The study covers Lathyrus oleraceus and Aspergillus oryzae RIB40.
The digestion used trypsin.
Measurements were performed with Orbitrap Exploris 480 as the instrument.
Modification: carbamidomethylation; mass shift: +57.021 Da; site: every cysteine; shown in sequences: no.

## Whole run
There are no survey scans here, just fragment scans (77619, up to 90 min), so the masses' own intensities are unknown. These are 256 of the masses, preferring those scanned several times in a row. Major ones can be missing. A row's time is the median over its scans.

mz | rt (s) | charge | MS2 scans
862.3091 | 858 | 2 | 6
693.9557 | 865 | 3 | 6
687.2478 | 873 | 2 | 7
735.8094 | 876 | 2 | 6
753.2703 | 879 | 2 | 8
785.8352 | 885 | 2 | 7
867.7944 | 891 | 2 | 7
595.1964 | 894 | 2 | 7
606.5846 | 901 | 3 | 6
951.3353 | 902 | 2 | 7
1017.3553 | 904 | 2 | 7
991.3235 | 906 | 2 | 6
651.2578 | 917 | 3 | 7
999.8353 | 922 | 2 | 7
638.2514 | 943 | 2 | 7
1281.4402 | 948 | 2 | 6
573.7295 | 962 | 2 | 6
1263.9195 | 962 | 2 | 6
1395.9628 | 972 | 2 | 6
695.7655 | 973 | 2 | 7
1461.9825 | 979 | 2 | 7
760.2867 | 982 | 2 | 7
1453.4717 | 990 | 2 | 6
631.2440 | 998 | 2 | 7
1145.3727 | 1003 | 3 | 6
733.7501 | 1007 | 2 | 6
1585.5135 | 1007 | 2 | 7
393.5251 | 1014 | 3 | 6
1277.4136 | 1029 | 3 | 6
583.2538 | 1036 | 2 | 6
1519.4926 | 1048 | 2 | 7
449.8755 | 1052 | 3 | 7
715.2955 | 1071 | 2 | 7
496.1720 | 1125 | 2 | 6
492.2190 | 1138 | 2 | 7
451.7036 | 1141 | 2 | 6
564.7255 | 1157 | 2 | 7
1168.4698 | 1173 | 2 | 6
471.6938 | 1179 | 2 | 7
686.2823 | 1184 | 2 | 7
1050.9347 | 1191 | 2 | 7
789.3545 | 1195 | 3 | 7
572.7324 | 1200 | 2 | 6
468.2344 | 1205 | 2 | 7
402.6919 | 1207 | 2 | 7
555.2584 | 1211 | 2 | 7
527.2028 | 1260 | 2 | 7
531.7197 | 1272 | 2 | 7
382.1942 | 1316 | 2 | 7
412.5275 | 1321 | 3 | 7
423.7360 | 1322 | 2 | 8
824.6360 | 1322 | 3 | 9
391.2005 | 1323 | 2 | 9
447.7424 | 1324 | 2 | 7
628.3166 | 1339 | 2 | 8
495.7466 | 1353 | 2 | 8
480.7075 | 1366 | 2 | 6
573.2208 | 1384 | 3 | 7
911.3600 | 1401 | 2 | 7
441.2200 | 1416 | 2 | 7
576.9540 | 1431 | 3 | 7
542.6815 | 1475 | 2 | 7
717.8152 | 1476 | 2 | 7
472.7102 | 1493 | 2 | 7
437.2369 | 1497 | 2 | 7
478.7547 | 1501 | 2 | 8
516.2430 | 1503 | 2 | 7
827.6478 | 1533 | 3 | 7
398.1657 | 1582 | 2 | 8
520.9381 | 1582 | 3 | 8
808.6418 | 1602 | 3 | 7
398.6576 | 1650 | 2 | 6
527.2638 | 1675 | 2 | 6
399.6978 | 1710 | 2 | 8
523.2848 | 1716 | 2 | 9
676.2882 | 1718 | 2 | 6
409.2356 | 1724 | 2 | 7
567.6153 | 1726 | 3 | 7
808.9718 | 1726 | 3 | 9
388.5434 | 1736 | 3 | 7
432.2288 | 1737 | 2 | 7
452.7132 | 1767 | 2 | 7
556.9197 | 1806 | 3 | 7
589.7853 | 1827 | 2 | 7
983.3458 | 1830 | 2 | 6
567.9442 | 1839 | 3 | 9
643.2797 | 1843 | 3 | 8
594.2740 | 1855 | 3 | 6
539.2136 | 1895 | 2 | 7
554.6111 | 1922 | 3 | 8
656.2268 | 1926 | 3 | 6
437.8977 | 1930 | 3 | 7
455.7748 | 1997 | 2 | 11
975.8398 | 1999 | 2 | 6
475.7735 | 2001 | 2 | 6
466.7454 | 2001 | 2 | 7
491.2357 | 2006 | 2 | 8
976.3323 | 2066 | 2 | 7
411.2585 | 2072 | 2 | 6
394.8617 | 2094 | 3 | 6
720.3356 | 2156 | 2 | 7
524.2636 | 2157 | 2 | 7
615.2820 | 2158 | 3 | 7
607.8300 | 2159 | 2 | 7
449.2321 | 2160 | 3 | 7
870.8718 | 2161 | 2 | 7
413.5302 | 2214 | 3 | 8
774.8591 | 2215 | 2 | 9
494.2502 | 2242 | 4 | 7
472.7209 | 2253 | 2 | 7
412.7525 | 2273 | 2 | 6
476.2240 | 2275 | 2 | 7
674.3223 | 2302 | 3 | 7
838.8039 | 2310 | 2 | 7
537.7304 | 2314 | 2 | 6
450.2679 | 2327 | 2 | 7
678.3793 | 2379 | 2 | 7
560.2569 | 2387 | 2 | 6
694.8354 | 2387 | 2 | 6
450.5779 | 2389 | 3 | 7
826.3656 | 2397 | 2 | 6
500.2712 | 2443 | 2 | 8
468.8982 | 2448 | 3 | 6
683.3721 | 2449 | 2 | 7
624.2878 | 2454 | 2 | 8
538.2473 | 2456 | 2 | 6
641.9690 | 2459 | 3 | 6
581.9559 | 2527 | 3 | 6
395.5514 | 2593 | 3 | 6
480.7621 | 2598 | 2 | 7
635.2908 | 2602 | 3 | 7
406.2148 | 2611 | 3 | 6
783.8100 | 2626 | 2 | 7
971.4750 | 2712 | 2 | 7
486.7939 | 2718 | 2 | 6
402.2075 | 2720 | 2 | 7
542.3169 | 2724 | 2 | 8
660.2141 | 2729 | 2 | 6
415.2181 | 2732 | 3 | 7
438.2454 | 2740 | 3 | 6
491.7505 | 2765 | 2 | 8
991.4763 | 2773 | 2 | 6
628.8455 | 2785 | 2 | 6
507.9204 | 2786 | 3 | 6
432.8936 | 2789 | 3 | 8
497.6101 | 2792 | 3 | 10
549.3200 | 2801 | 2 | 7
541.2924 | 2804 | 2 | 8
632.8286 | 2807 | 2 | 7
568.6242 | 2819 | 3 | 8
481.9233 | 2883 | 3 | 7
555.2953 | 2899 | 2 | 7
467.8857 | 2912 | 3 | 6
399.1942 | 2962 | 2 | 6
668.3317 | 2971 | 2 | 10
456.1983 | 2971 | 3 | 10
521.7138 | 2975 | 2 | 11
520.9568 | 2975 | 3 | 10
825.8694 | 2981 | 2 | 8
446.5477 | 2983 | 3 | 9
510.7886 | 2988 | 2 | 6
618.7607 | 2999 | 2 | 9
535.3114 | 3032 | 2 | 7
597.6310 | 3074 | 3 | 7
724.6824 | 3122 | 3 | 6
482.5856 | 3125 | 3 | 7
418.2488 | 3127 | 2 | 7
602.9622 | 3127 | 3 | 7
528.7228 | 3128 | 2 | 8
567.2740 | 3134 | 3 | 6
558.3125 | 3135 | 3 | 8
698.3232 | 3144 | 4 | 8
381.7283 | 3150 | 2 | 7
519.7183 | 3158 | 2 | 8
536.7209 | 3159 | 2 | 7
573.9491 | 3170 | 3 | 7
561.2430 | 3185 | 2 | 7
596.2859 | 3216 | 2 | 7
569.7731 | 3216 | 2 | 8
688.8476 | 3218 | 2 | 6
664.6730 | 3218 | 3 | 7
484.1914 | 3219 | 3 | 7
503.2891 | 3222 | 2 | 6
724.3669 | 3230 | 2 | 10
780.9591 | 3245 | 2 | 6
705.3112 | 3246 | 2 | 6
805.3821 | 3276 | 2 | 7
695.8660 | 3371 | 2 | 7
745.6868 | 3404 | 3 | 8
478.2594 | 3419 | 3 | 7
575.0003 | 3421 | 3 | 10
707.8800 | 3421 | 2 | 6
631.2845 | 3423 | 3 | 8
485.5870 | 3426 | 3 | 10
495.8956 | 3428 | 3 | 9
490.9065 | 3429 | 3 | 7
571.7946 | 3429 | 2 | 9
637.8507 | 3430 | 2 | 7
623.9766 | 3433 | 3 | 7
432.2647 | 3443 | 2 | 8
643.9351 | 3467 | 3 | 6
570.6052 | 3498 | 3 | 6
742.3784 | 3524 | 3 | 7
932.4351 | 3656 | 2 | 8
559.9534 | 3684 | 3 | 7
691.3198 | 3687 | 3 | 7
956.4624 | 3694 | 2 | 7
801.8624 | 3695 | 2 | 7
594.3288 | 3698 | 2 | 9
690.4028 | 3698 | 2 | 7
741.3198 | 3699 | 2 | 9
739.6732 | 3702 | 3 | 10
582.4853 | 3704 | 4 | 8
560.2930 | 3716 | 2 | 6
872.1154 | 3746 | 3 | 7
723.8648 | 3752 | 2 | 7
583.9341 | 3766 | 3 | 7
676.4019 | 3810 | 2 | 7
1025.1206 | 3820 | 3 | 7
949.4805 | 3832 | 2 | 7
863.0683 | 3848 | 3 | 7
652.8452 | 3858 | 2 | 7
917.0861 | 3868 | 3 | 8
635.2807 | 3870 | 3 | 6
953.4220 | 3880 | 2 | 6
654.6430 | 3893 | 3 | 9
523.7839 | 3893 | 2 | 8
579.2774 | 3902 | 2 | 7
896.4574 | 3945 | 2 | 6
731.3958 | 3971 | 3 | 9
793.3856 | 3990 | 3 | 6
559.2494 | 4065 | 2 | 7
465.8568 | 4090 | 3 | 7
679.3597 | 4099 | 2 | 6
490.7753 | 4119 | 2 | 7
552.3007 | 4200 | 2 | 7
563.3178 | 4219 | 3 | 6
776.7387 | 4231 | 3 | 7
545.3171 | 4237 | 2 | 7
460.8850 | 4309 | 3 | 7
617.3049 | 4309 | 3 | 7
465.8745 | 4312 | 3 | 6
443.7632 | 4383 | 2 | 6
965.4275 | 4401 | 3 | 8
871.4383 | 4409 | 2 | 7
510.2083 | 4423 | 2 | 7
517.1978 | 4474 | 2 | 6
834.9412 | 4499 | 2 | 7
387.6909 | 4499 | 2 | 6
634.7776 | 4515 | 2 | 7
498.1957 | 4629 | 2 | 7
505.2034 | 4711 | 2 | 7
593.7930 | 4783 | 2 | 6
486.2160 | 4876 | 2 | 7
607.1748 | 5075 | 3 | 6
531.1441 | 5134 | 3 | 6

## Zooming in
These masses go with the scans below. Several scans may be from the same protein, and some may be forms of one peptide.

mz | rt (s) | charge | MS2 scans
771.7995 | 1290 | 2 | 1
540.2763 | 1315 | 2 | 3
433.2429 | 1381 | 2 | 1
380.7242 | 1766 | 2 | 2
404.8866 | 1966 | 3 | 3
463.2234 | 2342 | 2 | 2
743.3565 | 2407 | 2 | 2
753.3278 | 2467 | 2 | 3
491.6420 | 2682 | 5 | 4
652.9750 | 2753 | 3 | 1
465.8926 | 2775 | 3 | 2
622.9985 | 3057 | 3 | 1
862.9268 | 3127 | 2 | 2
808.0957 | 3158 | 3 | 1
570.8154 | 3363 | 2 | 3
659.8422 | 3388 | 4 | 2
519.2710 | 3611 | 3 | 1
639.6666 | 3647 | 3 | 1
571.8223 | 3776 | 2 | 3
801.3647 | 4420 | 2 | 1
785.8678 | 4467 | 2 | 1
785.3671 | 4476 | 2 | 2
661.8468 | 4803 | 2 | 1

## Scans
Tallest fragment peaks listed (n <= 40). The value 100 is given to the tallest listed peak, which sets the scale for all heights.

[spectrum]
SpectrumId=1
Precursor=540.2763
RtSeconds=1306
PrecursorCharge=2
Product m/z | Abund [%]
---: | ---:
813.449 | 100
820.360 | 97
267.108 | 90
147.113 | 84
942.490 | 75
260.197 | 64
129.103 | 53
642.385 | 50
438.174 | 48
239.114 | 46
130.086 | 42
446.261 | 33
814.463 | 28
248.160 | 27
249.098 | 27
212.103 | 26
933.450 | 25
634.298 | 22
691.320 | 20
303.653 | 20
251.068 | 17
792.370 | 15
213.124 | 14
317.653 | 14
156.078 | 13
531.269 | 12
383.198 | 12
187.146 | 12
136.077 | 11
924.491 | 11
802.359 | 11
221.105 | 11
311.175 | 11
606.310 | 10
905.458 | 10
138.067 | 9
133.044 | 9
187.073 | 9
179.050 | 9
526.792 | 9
Peak labels:
y1 147.113
y2 260.197
y4 446.261
y6 642.385
y8 813.449
y9 942.490
b2 267.108
b4 438.174
b6 634.298
b6++ 317.653
b7 691.320
b8 820.360
b9 933.450
y1-H2O 129.103
y1-NH3 130.086
y9-H2O 924.491
b2-H2O 249.098
b8-H2O 802.359
a2 239.114
a8 792.370
precursor-H2O++ 531.269
int. EG 187.073
int. NP 212.103
int. NPV 311.175
ID: HEGNPVGEIK
Assignment confidence: 0.99
From: DNA, SC003 (AO090003000393, Q2ULI9)

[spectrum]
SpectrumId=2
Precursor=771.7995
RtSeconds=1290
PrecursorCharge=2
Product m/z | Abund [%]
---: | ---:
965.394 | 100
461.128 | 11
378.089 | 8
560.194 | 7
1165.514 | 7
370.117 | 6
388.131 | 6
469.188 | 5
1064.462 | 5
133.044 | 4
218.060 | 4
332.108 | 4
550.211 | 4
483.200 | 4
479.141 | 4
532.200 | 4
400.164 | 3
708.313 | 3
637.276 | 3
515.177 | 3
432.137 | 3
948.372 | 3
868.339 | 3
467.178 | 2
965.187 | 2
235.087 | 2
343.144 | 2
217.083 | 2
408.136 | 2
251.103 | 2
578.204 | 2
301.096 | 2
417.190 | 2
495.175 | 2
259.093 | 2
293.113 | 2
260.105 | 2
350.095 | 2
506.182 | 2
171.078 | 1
Peak labels:
y6 637.276
y7 708.313
y8 868.339
y9 965.394
y9++ 483.200
y10 1064.462
y11 1165.514
b2 218.060
b3 378.089
b4 479.141
b5 578.204
y9-NH3 948.372
b4-H2O 461.128
b5-H2O 560.194
a1 133.044
a3 350.095
a5 550.211
ID: CGCTVPCAGGSTCR
Assignment confidence: 0.99
From: Uncharacterized protein (KIW84_034688, A0A9D5B4W5, Pisum sativum)

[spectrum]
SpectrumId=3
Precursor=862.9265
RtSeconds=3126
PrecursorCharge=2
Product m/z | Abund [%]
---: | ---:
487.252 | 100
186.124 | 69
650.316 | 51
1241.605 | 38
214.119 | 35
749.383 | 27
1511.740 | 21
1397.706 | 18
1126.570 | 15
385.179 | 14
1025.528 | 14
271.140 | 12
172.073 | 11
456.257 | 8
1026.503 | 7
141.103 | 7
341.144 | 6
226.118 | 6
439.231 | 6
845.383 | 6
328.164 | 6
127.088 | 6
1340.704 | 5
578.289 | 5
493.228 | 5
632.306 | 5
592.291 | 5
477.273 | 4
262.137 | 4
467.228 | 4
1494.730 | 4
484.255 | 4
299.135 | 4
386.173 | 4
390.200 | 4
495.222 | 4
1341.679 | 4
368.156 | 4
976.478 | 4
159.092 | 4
Peak labels:
y2 262.137
y3 390.200
y4 487.252
y5 650.316
y6 749.383
y8 1025.528
y9 1126.570
y10 1241.605
y12 1397.706
y13 1511.740
b2 214.119
b3 328.164
b4 385.179
b5 484.255
b9 976.478
y5-H2O 632.306
y13-NH3 1494.730
b4-NH3 368.156
b5-NH3 467.228
b8-H2O 845.383
a2 186.124
a5 456.257
int. NG 172.073
int. PQ 226.118
int. VNG 271.140
int. PQD 341.144
int. TYIV 477.273
int. DTYI 493.228
ID: NVNGVDTYIVYPQDK
Assignment confidence: 0.99
From: DNA, SC003 (AO090003000393, Q2ULI9)

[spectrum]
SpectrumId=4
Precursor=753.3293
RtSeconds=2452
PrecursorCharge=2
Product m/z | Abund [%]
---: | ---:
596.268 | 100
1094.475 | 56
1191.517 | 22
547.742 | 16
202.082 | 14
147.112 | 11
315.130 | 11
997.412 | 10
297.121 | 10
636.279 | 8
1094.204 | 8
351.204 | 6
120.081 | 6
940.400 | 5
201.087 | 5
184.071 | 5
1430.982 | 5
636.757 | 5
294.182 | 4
Peak labels:
y1 147.112
y2 294.182
y3 351.204
y8 940.400
y9 997.412
y10 1094.475
y10++ 547.742
y11 1191.517
y11++ 596.268
b2 201.087
b3 315.130
b3-H2O 297.121
int. SN-H2O 184.071
int. SN 202.082
imm. F 120.081
ID: (ac)-ASNPPGPCCATGFK
Assignment confidence: 0.99
From: DNA, SC003 (AO090003000393, Q2ULI9)

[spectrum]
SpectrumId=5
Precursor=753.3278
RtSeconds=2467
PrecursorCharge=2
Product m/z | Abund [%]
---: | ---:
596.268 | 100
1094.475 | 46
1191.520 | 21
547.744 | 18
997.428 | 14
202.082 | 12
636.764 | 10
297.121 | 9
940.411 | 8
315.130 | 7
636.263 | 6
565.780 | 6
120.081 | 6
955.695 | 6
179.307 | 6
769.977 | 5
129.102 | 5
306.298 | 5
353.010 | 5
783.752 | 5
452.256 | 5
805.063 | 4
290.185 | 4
The same precursor as scan 4 and at about the same time. Recurring here: that scan's b3, y8, y9, y10, y10++, y11 and y11++.
Peak labels:
y4 452.256
y8 940.411
y9 997.428
y10 1094.475
y10++ 547.744
y11 1191.520
y11++ 596.268
b3 315.130
y1-H2O 129.102
b3-H2O 297.121
int. SN 202.082
imm. F 120.081
ID: (ac)-ASNPPGPCCATGFK
Assignment confidence: 0.90
From: DNA, SC003 (AO090003000393, Q2ULI9)

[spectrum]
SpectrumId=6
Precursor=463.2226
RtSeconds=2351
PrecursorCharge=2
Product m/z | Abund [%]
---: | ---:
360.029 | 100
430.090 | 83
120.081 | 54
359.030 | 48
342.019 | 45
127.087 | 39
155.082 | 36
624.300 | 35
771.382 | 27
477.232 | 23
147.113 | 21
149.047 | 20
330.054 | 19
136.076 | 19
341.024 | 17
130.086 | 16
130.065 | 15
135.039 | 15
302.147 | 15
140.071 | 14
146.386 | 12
Peak labels:
y1 147.113
y5 477.232
y6 624.300
y7 771.382
b2 155.082
b3 302.147
y1-NH3 130.086
a2 127.087
imm. F 120.081
ID: GPFFGGSEK
Assignment confidence: 0.99
From: DNA, SC103 (AO090103000485, Q2TXX0)

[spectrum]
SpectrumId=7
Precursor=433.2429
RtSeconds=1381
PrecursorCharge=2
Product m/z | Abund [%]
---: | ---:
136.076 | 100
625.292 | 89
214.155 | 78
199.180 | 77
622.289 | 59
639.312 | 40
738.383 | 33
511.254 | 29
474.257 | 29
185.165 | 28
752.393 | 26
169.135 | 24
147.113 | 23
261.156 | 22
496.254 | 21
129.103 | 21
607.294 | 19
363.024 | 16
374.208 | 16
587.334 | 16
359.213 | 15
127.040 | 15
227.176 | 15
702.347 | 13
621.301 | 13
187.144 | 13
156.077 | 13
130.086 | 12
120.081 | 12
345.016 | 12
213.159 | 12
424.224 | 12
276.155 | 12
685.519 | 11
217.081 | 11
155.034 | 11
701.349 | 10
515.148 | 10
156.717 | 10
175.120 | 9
Peak labels:
y1 147.113
y3 261.156
y4 424.224
y5 511.254
y6 639.312
y7 752.393
b2 227.176
y1-H2O 129.103
y1-NH3 130.086
y6-H2O 621.301
y6-NH3 622.289
b7-NH3 702.347
a2 199.180
imm. Y 136.076
ID: LIQSYGGK
Assignment confidence: 0.98
From: Beta-xylanase (AO090103000326, Q2TYA7)

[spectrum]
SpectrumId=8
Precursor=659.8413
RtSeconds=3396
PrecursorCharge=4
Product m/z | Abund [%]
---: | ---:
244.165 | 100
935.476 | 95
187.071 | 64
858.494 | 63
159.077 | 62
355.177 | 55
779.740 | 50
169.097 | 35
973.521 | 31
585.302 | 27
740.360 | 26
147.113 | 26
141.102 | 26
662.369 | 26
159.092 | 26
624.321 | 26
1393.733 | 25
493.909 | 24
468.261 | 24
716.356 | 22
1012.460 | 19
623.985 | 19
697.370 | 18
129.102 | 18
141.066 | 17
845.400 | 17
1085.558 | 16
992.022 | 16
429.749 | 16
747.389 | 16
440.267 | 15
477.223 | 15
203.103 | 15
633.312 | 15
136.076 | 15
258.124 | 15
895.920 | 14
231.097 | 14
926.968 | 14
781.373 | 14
Peak labels:
y1 147.113
y6 662.369
y8 858.494
y8++ 429.749
y9 973.521
y13 1393.733
y13++ 697.370
y17++ 935.476
y17+++ 623.985
y18++ 992.022
y20+++ 747.389
y21+++ 779.740
b2 187.071
y1-H2O 129.102
y17-NH3++ 926.968
a2 159.077
int. PA-CO 141.102
int. PA 169.097
int. AW 258.124
int. PAW 355.177
int. LPAW 468.261
int. PNHQ 477.223
imm. W 159.092
y17+++ 13C 624.321
ID: ADLPAWLPNHQPSHVDPVVESTVK
Assignment confidence: 0.90
From: DNA, SC003 (AO090003000393, Q2ULI9)

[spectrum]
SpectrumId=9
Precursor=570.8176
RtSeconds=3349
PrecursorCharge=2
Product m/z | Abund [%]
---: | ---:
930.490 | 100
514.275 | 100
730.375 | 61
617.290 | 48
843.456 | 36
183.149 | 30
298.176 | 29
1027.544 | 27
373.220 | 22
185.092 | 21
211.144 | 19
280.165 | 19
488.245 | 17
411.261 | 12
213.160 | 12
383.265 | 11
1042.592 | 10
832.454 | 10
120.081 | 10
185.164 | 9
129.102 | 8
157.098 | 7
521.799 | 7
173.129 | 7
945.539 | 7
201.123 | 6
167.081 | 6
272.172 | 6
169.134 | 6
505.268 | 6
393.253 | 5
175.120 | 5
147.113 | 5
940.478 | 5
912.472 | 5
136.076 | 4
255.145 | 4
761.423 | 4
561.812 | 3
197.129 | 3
Peak labels:
y1 175.120
y2 272.172
y3 373.220
y4 488.245
y5 617.290
y6 730.375
y7 843.456
y8 930.490
y9 1027.544
y9++ 514.275
b2 211.144
b3 298.176
b4 411.261
y2-NH3 255.145
y8-H2O 912.472
y9-H2O++ 505.268
b3-H2O 280.165
b4-H2O 393.253
a2 183.149
a4 383.265
precursor-H2O++ 561.812
int. PS-CO 157.098
int. PS-H2O 167.081
int. SL-CO 173.129
int. PS 185.092
int. SL 201.123
ID: LPSLLEDTPR
Assignment confidence: 0.99
From: DNA, SC103 (AO090103000485, Q2TXX0)

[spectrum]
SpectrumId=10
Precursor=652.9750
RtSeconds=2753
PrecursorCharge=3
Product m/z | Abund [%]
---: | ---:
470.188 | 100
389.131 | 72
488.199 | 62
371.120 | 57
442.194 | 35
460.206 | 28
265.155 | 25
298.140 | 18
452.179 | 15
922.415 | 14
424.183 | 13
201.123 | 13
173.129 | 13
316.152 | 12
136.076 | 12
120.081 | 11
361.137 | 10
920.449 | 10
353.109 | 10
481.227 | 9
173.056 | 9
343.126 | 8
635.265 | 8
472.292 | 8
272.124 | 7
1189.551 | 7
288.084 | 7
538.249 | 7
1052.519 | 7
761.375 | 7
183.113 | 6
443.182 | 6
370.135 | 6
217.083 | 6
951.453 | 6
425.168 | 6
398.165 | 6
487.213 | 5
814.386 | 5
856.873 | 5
Peak labels:
y4 472.292
y8 951.453
y9 1052.519
y10 1189.551
y13++ 814.386
y15++ 922.415
b2 201.123
b2-H2O 183.113
b9-H2O++ 538.249
a2 173.129
imm. F 120.081
imm. Y 136.076
ID: LSEFQYHTSDNYPLSR
Assignment confidence: 0.90
From: beta-N-acetylhexosaminidase (AO090701000314, Q2U8S2)

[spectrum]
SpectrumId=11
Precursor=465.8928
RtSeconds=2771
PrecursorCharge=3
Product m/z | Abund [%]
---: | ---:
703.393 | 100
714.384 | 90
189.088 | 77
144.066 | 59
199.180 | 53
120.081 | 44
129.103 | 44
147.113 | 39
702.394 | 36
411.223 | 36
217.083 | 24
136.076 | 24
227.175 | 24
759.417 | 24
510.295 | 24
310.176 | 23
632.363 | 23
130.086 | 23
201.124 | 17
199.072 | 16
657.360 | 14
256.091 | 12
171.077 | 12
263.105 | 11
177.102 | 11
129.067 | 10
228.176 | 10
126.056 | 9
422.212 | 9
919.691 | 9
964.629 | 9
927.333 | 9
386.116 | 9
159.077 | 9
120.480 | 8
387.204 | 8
Peak labels: no ion series assigned
ID: not identified

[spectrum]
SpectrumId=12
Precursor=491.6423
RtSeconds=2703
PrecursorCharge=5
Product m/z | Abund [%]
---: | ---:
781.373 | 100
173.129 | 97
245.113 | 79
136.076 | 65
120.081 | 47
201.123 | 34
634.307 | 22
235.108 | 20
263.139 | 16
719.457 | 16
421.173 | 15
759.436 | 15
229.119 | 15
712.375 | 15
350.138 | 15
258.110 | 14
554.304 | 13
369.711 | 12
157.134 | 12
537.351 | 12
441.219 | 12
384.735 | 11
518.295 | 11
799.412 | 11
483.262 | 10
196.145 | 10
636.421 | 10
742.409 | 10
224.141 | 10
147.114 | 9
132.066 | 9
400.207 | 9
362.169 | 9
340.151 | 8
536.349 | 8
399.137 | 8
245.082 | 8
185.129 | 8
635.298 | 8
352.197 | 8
Peak labels: no ion series assigned
ID: unidentified

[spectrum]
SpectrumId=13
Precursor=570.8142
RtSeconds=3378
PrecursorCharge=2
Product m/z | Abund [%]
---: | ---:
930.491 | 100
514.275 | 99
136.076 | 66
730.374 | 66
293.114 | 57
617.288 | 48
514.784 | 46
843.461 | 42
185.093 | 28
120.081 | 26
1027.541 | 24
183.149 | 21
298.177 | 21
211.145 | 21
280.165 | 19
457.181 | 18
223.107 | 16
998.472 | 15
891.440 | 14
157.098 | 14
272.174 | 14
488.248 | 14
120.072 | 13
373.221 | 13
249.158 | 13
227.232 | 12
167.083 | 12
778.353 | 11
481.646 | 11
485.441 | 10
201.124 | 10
Same precursor as scan 9 and at about the same time. Recurring here: that scan's y3, y4, y5, y6, y7, y8, y9 and y9++.
Peak labels:
y2 272.174
y3 373.221
y4 488.248
y5 617.288
y6 730.374
y7 843.461
y8 930.491
y9 1027.541
y9++ 514.275
b2 211.145
b3 298.177
b3-H2O 280.165
a2 183.149
int. PS-CO 157.098
int. PS-H2O 167.083
int. PS 185.093
int. SL 201.124
ID: LPSLLEDTPR
Assignment confidence: 0.99
From: DNA, SC103 (AO090103000485, Q2TXX0)

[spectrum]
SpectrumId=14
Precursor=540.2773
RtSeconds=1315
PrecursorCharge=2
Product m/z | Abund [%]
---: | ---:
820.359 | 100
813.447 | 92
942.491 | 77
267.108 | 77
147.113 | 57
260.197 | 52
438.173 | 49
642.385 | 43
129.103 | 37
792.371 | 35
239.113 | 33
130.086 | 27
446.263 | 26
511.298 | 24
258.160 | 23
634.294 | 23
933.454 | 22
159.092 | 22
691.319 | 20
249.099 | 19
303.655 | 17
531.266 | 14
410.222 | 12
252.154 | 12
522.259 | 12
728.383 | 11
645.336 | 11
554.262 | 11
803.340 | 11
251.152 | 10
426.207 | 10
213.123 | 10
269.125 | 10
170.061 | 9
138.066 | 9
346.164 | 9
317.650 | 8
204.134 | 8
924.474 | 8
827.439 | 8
The same precursor as scan 1 and at about the same time. The peaks in common include that scan's b8, b9, y1, y2, y4, y6, y8 and y9.
Peak labels:
y1 147.113
y2 260.197
y4 446.263
y6 642.385
y8 813.447
y9 942.491
b2 267.108
b4 438.173
b6 634.294
b6++ 317.650
b7 691.319
b7++ 346.164
b8 820.359
b9 933.454
y1-H2O 129.103
y1-NH3 130.086
y9-H2O 924.474
b2-H2O 249.099
b8-NH3 803.340
a2 239.113
precursor-H2O++ 531.266
int. GNP 269.125
ID: HEGNPVGEIK
Assignment confidence: 0.99
From: DNA, SC003 (AO090003000393, Q2ULI9)

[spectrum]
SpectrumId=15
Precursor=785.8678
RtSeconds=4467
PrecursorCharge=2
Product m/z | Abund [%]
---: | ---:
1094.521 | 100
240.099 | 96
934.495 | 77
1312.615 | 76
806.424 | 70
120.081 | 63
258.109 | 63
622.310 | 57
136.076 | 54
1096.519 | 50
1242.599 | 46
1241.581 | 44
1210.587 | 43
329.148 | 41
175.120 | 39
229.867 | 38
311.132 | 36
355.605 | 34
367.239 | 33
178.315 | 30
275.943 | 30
Peak labels:
y1 175.120
y4 622.310
y6 806.424
y7 934.495
y8 1094.521
y9 1241.581
y10 1312.615
b2 258.109
b3 329.148
b2-H2O 240.099
b3-H2O 311.132
imm. F 120.081
ID: EQAFCQAINWFR at M+1
Assignment confidence: 0.99
From: DNA, SC003 (AO090003000393, Q2ULI9)

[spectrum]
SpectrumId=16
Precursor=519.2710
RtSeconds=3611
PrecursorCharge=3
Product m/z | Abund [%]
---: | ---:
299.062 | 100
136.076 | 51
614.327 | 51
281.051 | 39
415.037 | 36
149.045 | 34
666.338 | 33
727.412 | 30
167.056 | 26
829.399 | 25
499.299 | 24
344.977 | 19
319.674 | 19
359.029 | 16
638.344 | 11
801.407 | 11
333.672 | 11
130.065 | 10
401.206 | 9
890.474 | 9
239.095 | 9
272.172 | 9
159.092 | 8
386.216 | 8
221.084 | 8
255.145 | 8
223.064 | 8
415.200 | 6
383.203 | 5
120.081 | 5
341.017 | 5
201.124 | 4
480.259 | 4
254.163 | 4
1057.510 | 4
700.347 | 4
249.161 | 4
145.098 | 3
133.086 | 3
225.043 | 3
Peak labels:
y2 272.172
y3 386.216
y4 499.299
y5 614.327
y6 727.412
y7 890.474
b2 254.163
b3 383.203
b4 480.259
b5 666.338
b5++ 333.672
b6 829.399
b6++ 415.200
b8 1057.510
y2-NH3 255.145
a5 638.344
a6 801.407
imm. Y 136.076
imm. W 159.092
ID: PREPWYLDINPR
Assignment confidence: 0.99
From: DNA, SC103 (AO090103000485, Q2TXX0)

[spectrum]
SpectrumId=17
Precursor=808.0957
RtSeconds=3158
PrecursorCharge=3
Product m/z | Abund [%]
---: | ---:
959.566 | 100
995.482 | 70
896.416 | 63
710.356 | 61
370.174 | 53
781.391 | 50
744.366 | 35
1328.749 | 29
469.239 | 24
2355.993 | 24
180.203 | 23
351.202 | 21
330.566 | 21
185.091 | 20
Peak labels:
y6 710.356
y7 781.391
y8 896.416
y9 995.482
b9 959.566
b13 1328.749
int. PSGQ 370.174
ID: LLIAHNSPIPSGQVVDAPSYSTR
Assignment confidence: 0.90
From: beta-N-acetylhexosaminidase (AO090701000314, Q2U8S2)

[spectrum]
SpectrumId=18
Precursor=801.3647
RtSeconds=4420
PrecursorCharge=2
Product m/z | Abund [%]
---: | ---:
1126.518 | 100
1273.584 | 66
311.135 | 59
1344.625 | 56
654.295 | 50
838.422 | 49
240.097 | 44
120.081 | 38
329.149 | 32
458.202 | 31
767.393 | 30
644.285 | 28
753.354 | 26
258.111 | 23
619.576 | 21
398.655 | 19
Peak labels:
y4 654.295
y5 767.393
y6 838.422
y8 1126.518
y9 1273.584
y10 1344.625
b2 258.111
b3 329.149
b2-H2O 240.097
b3-H2O 311.135
b4-H2O 458.202
imm. F 120.081
ID: EQAFCQAINW(diox)FR
Assignment confidence: 0.85
From: DNA, SC003 (AO090003000393, Q2ULI9)

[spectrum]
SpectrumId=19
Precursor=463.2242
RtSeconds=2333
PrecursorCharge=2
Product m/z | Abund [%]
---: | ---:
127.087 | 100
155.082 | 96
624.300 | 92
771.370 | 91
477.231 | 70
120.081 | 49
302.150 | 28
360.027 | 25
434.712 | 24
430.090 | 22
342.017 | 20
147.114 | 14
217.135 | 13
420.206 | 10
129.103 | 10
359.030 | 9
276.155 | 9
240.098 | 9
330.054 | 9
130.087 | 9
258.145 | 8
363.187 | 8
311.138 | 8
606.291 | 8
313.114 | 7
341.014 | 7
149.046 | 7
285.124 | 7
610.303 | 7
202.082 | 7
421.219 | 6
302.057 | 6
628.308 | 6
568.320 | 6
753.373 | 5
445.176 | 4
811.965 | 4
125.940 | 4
Same precursor as scan 6 and at about the same time. Shared peaks include that scan's b2, b3, y1, y5, y6 and y7.
Peak labels:
y1 147.114
y2 276.155
y3 363.187
y4 420.206
y5 477.231
y6 624.300
y7 771.370
y8++ 434.712
b2 155.082
b3 302.150
y1-H2O 129.103
y1-NH3 130.087
y2-H2O 258.145
y6-H2O 606.291
a2 127.087
int. GGS 202.082
imm. F 120.081
ID: GPFFGGSEK
Assignment confidence: 0.99
From: DNA, SC103 (AO090103000485, Q2TXX0)

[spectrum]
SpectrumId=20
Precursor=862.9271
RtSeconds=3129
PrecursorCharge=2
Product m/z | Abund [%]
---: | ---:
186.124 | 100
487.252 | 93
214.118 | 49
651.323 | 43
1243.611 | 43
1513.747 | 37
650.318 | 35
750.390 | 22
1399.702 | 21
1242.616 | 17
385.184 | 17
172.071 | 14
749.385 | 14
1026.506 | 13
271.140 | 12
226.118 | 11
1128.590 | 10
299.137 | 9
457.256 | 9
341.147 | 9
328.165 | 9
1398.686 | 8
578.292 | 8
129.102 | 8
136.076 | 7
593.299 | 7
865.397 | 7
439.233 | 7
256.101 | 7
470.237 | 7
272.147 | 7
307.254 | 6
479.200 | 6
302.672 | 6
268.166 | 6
Same precursor as scan 3 and at about the same time. The peaks in common include scan 3's b2, b3, b4, y4, y5 and y6.
Peak labels:
y4 487.252
y5 650.318
y6 749.385
b2 214.118
b3 328.165
b4 385.184
y1-H2O 129.102
a2 186.124
int. NG 172.071
int. PQ 226.118
int. VNG 271.140
int. PQD 341.147
imm. Y 136.076
ID: NVNGVDTYIVYPQDK
Assignment confidence: 0.90
From: DNA, SC003 (AO090003000393, Q2ULI9)

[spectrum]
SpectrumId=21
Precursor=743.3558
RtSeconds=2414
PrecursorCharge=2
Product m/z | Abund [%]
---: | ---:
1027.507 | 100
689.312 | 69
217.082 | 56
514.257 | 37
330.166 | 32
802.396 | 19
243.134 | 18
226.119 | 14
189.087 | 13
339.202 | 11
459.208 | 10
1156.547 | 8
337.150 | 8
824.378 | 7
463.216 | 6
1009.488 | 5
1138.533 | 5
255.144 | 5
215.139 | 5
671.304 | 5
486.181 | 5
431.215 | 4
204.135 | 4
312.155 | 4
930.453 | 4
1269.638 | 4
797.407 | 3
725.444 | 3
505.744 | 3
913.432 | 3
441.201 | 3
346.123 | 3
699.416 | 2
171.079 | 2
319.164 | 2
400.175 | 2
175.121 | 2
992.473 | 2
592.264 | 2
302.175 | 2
Peak labels:
y2 204.135
y3 319.164
y5 463.216
y6 592.264
y7 689.312
y8 802.396
y9 930.453
y10 1027.507
y10++ 514.257
y11 1156.547
y12 1269.638
b2 217.082
b3 330.166
b4 459.208
b7 797.407
y7-H2O 671.304
y9-NH3 913.432
y10-H2O 1009.488
y10-NH3++ 505.744
y11-H2O 1138.533
b3-H2O 312.155
b4-H2O 441.201
a2 189.087
a3 302.175
a4 431.215
int. EL-CO 215.139
int. PQ 226.119
int. EL 243.134
int. PQL 339.202
int. PEGSD 486.181
ID: SELEPQLPEGSDGK
Assignment confidence: 0.99
From: DNA, SC103 (AO090103000485, Q2TXX0)

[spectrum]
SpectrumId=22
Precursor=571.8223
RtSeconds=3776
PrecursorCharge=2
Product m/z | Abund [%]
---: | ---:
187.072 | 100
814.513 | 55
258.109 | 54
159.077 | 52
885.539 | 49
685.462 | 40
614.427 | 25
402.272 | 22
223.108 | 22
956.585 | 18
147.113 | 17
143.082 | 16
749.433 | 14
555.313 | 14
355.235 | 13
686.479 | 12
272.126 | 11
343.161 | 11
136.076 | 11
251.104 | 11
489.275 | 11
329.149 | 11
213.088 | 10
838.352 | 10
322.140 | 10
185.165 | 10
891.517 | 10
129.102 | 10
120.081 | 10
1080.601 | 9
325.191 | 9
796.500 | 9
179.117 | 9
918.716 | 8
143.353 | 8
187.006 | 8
Peak labels:
y1 147.113
y4 402.272
y6 614.427
y7 685.462
y8 814.513
y9 885.539
y10 956.585
b2 187.072
b3 258.109
b4 329.149
y1-H2O 129.102
y8-H2O 796.500
a2 159.077
int. AA 143.082
int. AAE 272.126
int. AAAE 343.161
int. ALVA 355.235
ID: DAAAEALVAAIK
Assignment confidence: 0.99
From: DNA, SC103 (AO090103000485, Q2TXX0)

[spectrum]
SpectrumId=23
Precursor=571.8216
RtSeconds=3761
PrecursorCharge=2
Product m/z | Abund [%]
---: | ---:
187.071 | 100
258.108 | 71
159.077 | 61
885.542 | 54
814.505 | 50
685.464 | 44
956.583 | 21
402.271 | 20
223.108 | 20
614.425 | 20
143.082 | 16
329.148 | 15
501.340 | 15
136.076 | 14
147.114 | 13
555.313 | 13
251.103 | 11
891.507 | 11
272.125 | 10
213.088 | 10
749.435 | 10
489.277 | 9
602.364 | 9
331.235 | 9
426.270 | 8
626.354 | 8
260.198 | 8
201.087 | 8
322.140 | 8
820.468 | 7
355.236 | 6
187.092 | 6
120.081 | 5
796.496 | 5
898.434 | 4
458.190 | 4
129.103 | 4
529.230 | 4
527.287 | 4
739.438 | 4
Same precursor as scan 22 and at about the same time. Shared peaks include scan 22's b4, y1, y4, y6, y7, y8, y9 and y10.
Peak labels:
y1 147.114
y2 260.198
y3 331.235
y4 402.271
y5 501.340
y6 614.425
y7 685.464
y8 814.505
y9 885.542
y10 956.583
b2 187.071
b3 258.108
b4 329.148
b5 458.190
b6 529.230
y1-H2O 129.103
y8-H2O 796.496
a2 159.077
int. AA 143.082
int. AE 201.087
int. AAE 272.125
int. ALVA 355.236
ID: DAAAEALVAAIK
Assignment confidence: 0.99
From: DNA, SC103 (AO090103000485, Q2TXX0)

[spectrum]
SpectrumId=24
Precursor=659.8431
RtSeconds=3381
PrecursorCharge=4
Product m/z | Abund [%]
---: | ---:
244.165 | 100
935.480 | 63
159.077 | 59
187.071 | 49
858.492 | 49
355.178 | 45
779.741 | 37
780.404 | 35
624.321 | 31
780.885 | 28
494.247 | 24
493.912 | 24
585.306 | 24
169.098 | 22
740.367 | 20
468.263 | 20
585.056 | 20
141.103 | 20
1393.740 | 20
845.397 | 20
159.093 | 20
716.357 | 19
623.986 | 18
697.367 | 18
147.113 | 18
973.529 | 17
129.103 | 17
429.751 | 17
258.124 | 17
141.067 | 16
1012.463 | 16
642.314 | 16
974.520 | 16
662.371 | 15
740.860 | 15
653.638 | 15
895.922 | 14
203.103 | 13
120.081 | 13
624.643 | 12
The same precursor as scan 8 and at about the same time. The peaks in common include scan 8's y8, y8++, y9, y13, y13++, y17++, y17+++ and y21+++.
Peak labels:
y1 147.113
y6 662.371
y8 858.492
y8++ 429.751
y9 973.529
y13 1393.740
y13++ 697.367
y17++ 935.480
y17+++ 623.986
y21+++ 779.741
y21++++ 585.056
b2 187.071
y1-H2O 129.103
a2 159.077
int. PAW 355.178
int. LPAW 468.263
imm. W 159.093
y21++++ 13C 585.306
y17+++ 13C 624.321
ID: ADLPAWLPNHQPSHVDPVVESTVK
Assignment confidence: 0.90
From: DNA, SC003 (AO090003000393, Q2ULI9)

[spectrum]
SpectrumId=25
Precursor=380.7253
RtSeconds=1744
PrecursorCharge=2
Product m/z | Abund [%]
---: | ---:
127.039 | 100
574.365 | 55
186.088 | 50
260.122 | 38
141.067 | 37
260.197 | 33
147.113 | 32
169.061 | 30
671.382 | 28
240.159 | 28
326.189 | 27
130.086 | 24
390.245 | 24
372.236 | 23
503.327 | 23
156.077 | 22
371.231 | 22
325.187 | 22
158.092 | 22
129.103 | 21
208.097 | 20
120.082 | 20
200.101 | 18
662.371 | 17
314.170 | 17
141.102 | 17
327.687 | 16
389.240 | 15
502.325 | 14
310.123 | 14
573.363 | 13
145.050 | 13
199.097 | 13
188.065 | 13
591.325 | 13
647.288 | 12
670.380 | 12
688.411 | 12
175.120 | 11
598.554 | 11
Peak labels:
y1 147.113
y2 260.197
y3 389.240
y4 502.325
y5 573.363
b2 186.088
y1-H2O 129.103
y1-NH3 130.086
y3-H2O 371.231
b2-NH3 169.061
a2 158.092
int. ALE 314.170
y4 13C 503.327
y5 13C 574.365
ID: QGALELK at M+2
Assignment confidence: 0.95
From: DUF7745 domain-containing protein (KIW84_075018, A0A9D4VU89, Pisum sativum)

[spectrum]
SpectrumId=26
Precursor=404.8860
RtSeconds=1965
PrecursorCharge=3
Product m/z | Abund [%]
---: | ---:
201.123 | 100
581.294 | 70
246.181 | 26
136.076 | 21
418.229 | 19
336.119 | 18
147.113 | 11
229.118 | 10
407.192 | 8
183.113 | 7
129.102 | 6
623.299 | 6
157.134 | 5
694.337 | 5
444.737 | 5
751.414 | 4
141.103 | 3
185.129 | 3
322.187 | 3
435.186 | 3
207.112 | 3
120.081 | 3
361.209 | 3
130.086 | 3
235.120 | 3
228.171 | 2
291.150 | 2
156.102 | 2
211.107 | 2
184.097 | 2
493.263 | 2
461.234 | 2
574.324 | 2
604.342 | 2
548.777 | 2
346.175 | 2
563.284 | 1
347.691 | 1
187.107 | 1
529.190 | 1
Peak labels:
y5 604.342
y6 751.414
y7++ 444.737
y8++ 493.263
y9-NH3++ 548.777
b2-NH3 211.107
imm. F 120.081
ID: VQPHFQTSLR
Assignment confidence: 0.90
From: DNA, SC103 (AO090103000485, Q2TXX0)

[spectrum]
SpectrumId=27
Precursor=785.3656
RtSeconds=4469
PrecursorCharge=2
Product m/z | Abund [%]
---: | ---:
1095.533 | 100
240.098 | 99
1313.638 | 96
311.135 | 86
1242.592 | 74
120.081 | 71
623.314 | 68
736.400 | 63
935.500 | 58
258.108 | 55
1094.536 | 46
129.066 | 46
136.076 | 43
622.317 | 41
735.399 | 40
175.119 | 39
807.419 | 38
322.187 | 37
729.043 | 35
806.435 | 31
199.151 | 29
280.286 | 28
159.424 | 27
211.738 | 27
Compared with scan 18, this peptide measures about 32.00 Da lighter. Recurring here: that scan's b2. Shifted by that mass: that scan's y5 to 735.399, y6 to 806.435, y8 to 1094.536.
Peak labels:
y1 175.119
y2 322.187
y4 622.317
y5 735.399
y6 806.435
y8 1094.536
b2 258.108
b2-H2O 240.098
b3-H2O 311.135
imm. F 120.081
ID: EQAFCQAINWFR
Assignment confidence: 0.99
From: DNA, SC003 (AO090003000393, Q2ULI9)

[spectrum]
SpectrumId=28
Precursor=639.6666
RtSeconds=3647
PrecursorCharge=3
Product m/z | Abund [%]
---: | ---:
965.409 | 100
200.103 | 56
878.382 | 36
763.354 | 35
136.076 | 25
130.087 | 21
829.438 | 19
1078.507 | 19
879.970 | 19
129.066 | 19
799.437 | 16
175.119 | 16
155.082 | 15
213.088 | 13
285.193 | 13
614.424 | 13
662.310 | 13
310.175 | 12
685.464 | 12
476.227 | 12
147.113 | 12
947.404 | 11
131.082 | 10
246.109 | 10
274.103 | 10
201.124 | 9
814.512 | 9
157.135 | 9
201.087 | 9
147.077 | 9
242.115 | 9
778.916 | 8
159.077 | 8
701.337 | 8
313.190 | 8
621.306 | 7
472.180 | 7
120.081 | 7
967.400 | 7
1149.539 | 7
Against scan 22, the neutral mass is about 774.35 Da heavier. The peaks in common include scan 22's y1, y6, y7 and y8.
Peak labels:
y1 147.113
y6 614.424
y7 685.464
y8 814.512
y15++ 778.916
y16++ 829.438
y17++ 879.970
b2 159.077
y1-NH3 130.087
b3-H2O 242.115
a2 131.082
ID: ASTTEERDAAAEALVAAIK
Assignment confidence: 0.90
From: DNA, SC103 (AO090103000485, Q2TXX0)

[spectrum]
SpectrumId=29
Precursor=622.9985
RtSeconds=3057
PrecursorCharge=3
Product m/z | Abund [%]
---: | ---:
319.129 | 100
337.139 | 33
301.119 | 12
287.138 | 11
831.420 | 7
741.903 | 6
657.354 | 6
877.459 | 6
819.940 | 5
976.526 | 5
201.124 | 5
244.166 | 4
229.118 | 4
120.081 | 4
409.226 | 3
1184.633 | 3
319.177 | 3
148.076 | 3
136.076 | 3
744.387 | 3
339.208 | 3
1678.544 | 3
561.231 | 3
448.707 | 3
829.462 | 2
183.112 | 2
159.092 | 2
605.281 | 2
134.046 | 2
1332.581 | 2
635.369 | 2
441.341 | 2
Peak labels:
y8 829.462
y9 976.526
y11 1184.633
y14++ 741.903
y16++ 819.940
y17++ 877.459
b2 229.118
a2 201.124
imm. F 120.081
ID: IDGVGLQAHFTVGQTPAR
Assignment confidence: 0.90
From: Beta-xylanase (AO090103000326, Q2TYA7)

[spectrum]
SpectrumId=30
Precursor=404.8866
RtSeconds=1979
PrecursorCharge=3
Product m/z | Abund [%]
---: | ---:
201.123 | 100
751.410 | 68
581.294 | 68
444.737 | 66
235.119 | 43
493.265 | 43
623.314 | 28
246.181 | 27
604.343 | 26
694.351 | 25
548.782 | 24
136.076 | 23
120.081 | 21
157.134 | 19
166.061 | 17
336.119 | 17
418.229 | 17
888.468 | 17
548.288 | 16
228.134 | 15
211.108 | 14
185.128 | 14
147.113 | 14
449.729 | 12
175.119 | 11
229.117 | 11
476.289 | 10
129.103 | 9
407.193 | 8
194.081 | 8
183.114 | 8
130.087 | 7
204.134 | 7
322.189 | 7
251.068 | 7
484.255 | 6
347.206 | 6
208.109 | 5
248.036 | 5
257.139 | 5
Same precursor as scan 26 and at about the same time. Recurring here: that scan's y5, y6, y7++ and y8++.
Peak labels:
y1 175.119
y5 604.343
y6 751.410
y7 888.468
y7++ 444.737
y8++ 493.265
b2 228.134
y8-H2O++ 484.255
y9-H2O++ 548.288
y9-NH3++ 548.782
b2-NH3 211.108
imm. F 120.081
ID: VQPHFQTSLR
Assignment confidence: 0.99
From: DNA, SC103 (AO090103000485, Q2TXX0)

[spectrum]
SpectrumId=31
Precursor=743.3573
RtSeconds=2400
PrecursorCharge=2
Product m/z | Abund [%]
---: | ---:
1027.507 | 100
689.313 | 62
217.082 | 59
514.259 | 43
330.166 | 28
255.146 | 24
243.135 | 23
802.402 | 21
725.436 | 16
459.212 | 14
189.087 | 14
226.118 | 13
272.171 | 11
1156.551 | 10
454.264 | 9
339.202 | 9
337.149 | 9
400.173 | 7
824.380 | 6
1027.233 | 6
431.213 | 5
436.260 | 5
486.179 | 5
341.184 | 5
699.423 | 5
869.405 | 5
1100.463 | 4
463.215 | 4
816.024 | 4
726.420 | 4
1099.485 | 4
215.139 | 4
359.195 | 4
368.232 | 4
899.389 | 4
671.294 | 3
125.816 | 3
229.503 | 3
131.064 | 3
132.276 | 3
The same precursor as scan 21 and at about the same time. The peaks in common include that scan's b3, b4, y5, y7, y8, y10, y10++ and y11.
Peak labels:
y5 463.215
y7 689.313
y8 802.402
y10 1027.507
y10++ 514.259
y11 1156.551
b2 217.082
b3 330.166
b4 459.212
y7-H2O 671.294
a2 189.087
a4 431.213
int. EL-CO 215.139
int. PQ 226.118
int. EL 243.135
int. PQL 339.202
int. PQLP 436.260
ID: SELEPQLPEGSDGK
Assignment confidence: 0.90
From: DNA, SC103 (AO090103000485, Q2TXX0)

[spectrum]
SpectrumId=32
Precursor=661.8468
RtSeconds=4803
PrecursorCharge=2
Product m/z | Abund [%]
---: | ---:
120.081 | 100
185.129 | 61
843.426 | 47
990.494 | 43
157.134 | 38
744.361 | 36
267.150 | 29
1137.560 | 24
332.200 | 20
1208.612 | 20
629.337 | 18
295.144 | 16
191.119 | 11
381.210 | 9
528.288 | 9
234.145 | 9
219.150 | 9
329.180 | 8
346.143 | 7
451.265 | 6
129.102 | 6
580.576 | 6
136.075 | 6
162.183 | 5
Peak labels:
y2 234.145
y3 381.210
y4 528.288
y5 629.337
y6 744.361
y7 843.426
y8 990.494
y9 1137.560
y10 1208.612
b2 185.129
b3 332.200
y1-H2O 129.102
a2 157.134
int. FF-CO 267.150
int. FF 295.144
imm. F 120.081
ID: IAFFVDTFFSK at M+1
Assignment confidence: 0.99
From: DNA, SC103 (AO090103000485, Q2TXX0)

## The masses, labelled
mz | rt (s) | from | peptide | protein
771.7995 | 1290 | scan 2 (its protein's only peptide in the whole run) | CGCTVPCAGGSTCR | Uncharacterized protein (A0A9D5B4W5) (rests on one peptide)
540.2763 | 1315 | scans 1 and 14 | HEGNPVGEIK | DNA, SC003 (Q2ULI9)
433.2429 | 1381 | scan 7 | LIQSYGGK | Beta-xylanase (Q2TYA7)
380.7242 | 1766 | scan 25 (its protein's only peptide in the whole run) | QGALELK at M+2 | DUF7745 domain-containing protein (A0A9D4VU89) (rests on one peptide)
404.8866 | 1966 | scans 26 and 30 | VQPHFQTSLR | DNA, SC103 (Q2TXX0)
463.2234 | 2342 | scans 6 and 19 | GPFFGGSEK | DNA, SC103 (Q2TXX0)
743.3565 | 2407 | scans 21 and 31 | SELEPQLPEGSDGK | DNA, SC103 (Q2TXX0)
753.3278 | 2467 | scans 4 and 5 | (ac)-ASNPPGPCCATGFK | DNA, SC003 (Q2ULI9)
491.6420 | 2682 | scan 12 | unknown | -
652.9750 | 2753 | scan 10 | LSEFQYHTSDNYPLSR | beta-N-acetylhexosaminidase (Q2U8S2)
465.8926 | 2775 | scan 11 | unknown | -
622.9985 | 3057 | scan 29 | IDGVGLQAHFTVGQTPAR | Beta-xylanase (Q2TYA7)
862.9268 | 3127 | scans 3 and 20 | NVNGVDTYIVYPQDK | DNA, SC003 (Q2ULI9)
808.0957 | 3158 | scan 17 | LLIAHNSPIPSGQVVDAPSYSTR | beta-N-acetylhexosaminidase (Q2U8S2)
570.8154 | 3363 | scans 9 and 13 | LPSLLEDTPR | DNA, SC103 (Q2TXX0)
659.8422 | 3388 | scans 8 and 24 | ADLPAWLPNHQPSHVDPVVESTVK | DNA, SC003 (Q2ULI9)
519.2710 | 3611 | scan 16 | PREPWYLDINPR | DNA, SC103 (Q2TXX0)
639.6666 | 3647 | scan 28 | ASTTEERDAAAEALVAAIK | DNA, SC103 (Q2TXX0)
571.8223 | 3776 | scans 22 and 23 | DAAAEALVAAIK | DNA, SC103 (Q2TXX0)
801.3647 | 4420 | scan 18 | EQAFCQAINW(diox)FR | DNA, SC003 (Q2ULI9)
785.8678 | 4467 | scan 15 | EQAFCQAINWFR at M+1 | DNA, SC003 (Q2ULI9)
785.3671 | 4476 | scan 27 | EQAFCQAINWFR | DNA, SC003 (Q2ULI9)
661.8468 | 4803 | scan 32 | IAFFVDTFFSK at M+1 | DNA, SC103 (Q2TXX0)

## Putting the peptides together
- Scans 1, 3, 4, 5, 8, 14, 15, 18, 20, 24 and 27: 5 peptides of DNA, SC003 (AO090003000393, Q2ULI9). These scans cover residues 2-40, 94-117 and 230-241 of its 244 residues.
- Scans 6, 9, 13, 16, 19, 21, 22, 23, 26, 28, 30, 31 and 32: 8 peptides of DNA, SC103 (AO090103000485, Q2TXX0). These scans cover residues 41-52, 99-161 and 189-198 of its 235 residues.
- Scans 7 and 29: 2 peptides of Beta-xylanase (AO090103000326, Q2TYA7). These scans cover residues 213-238 of its 349 residues.
- Scans 10 and 17: 2 peptides of beta-N-acetylhexosaminidase (AO090701000314, Q2U8S2). These scans cover residues 160-182 and 210-225 of its 679 residues.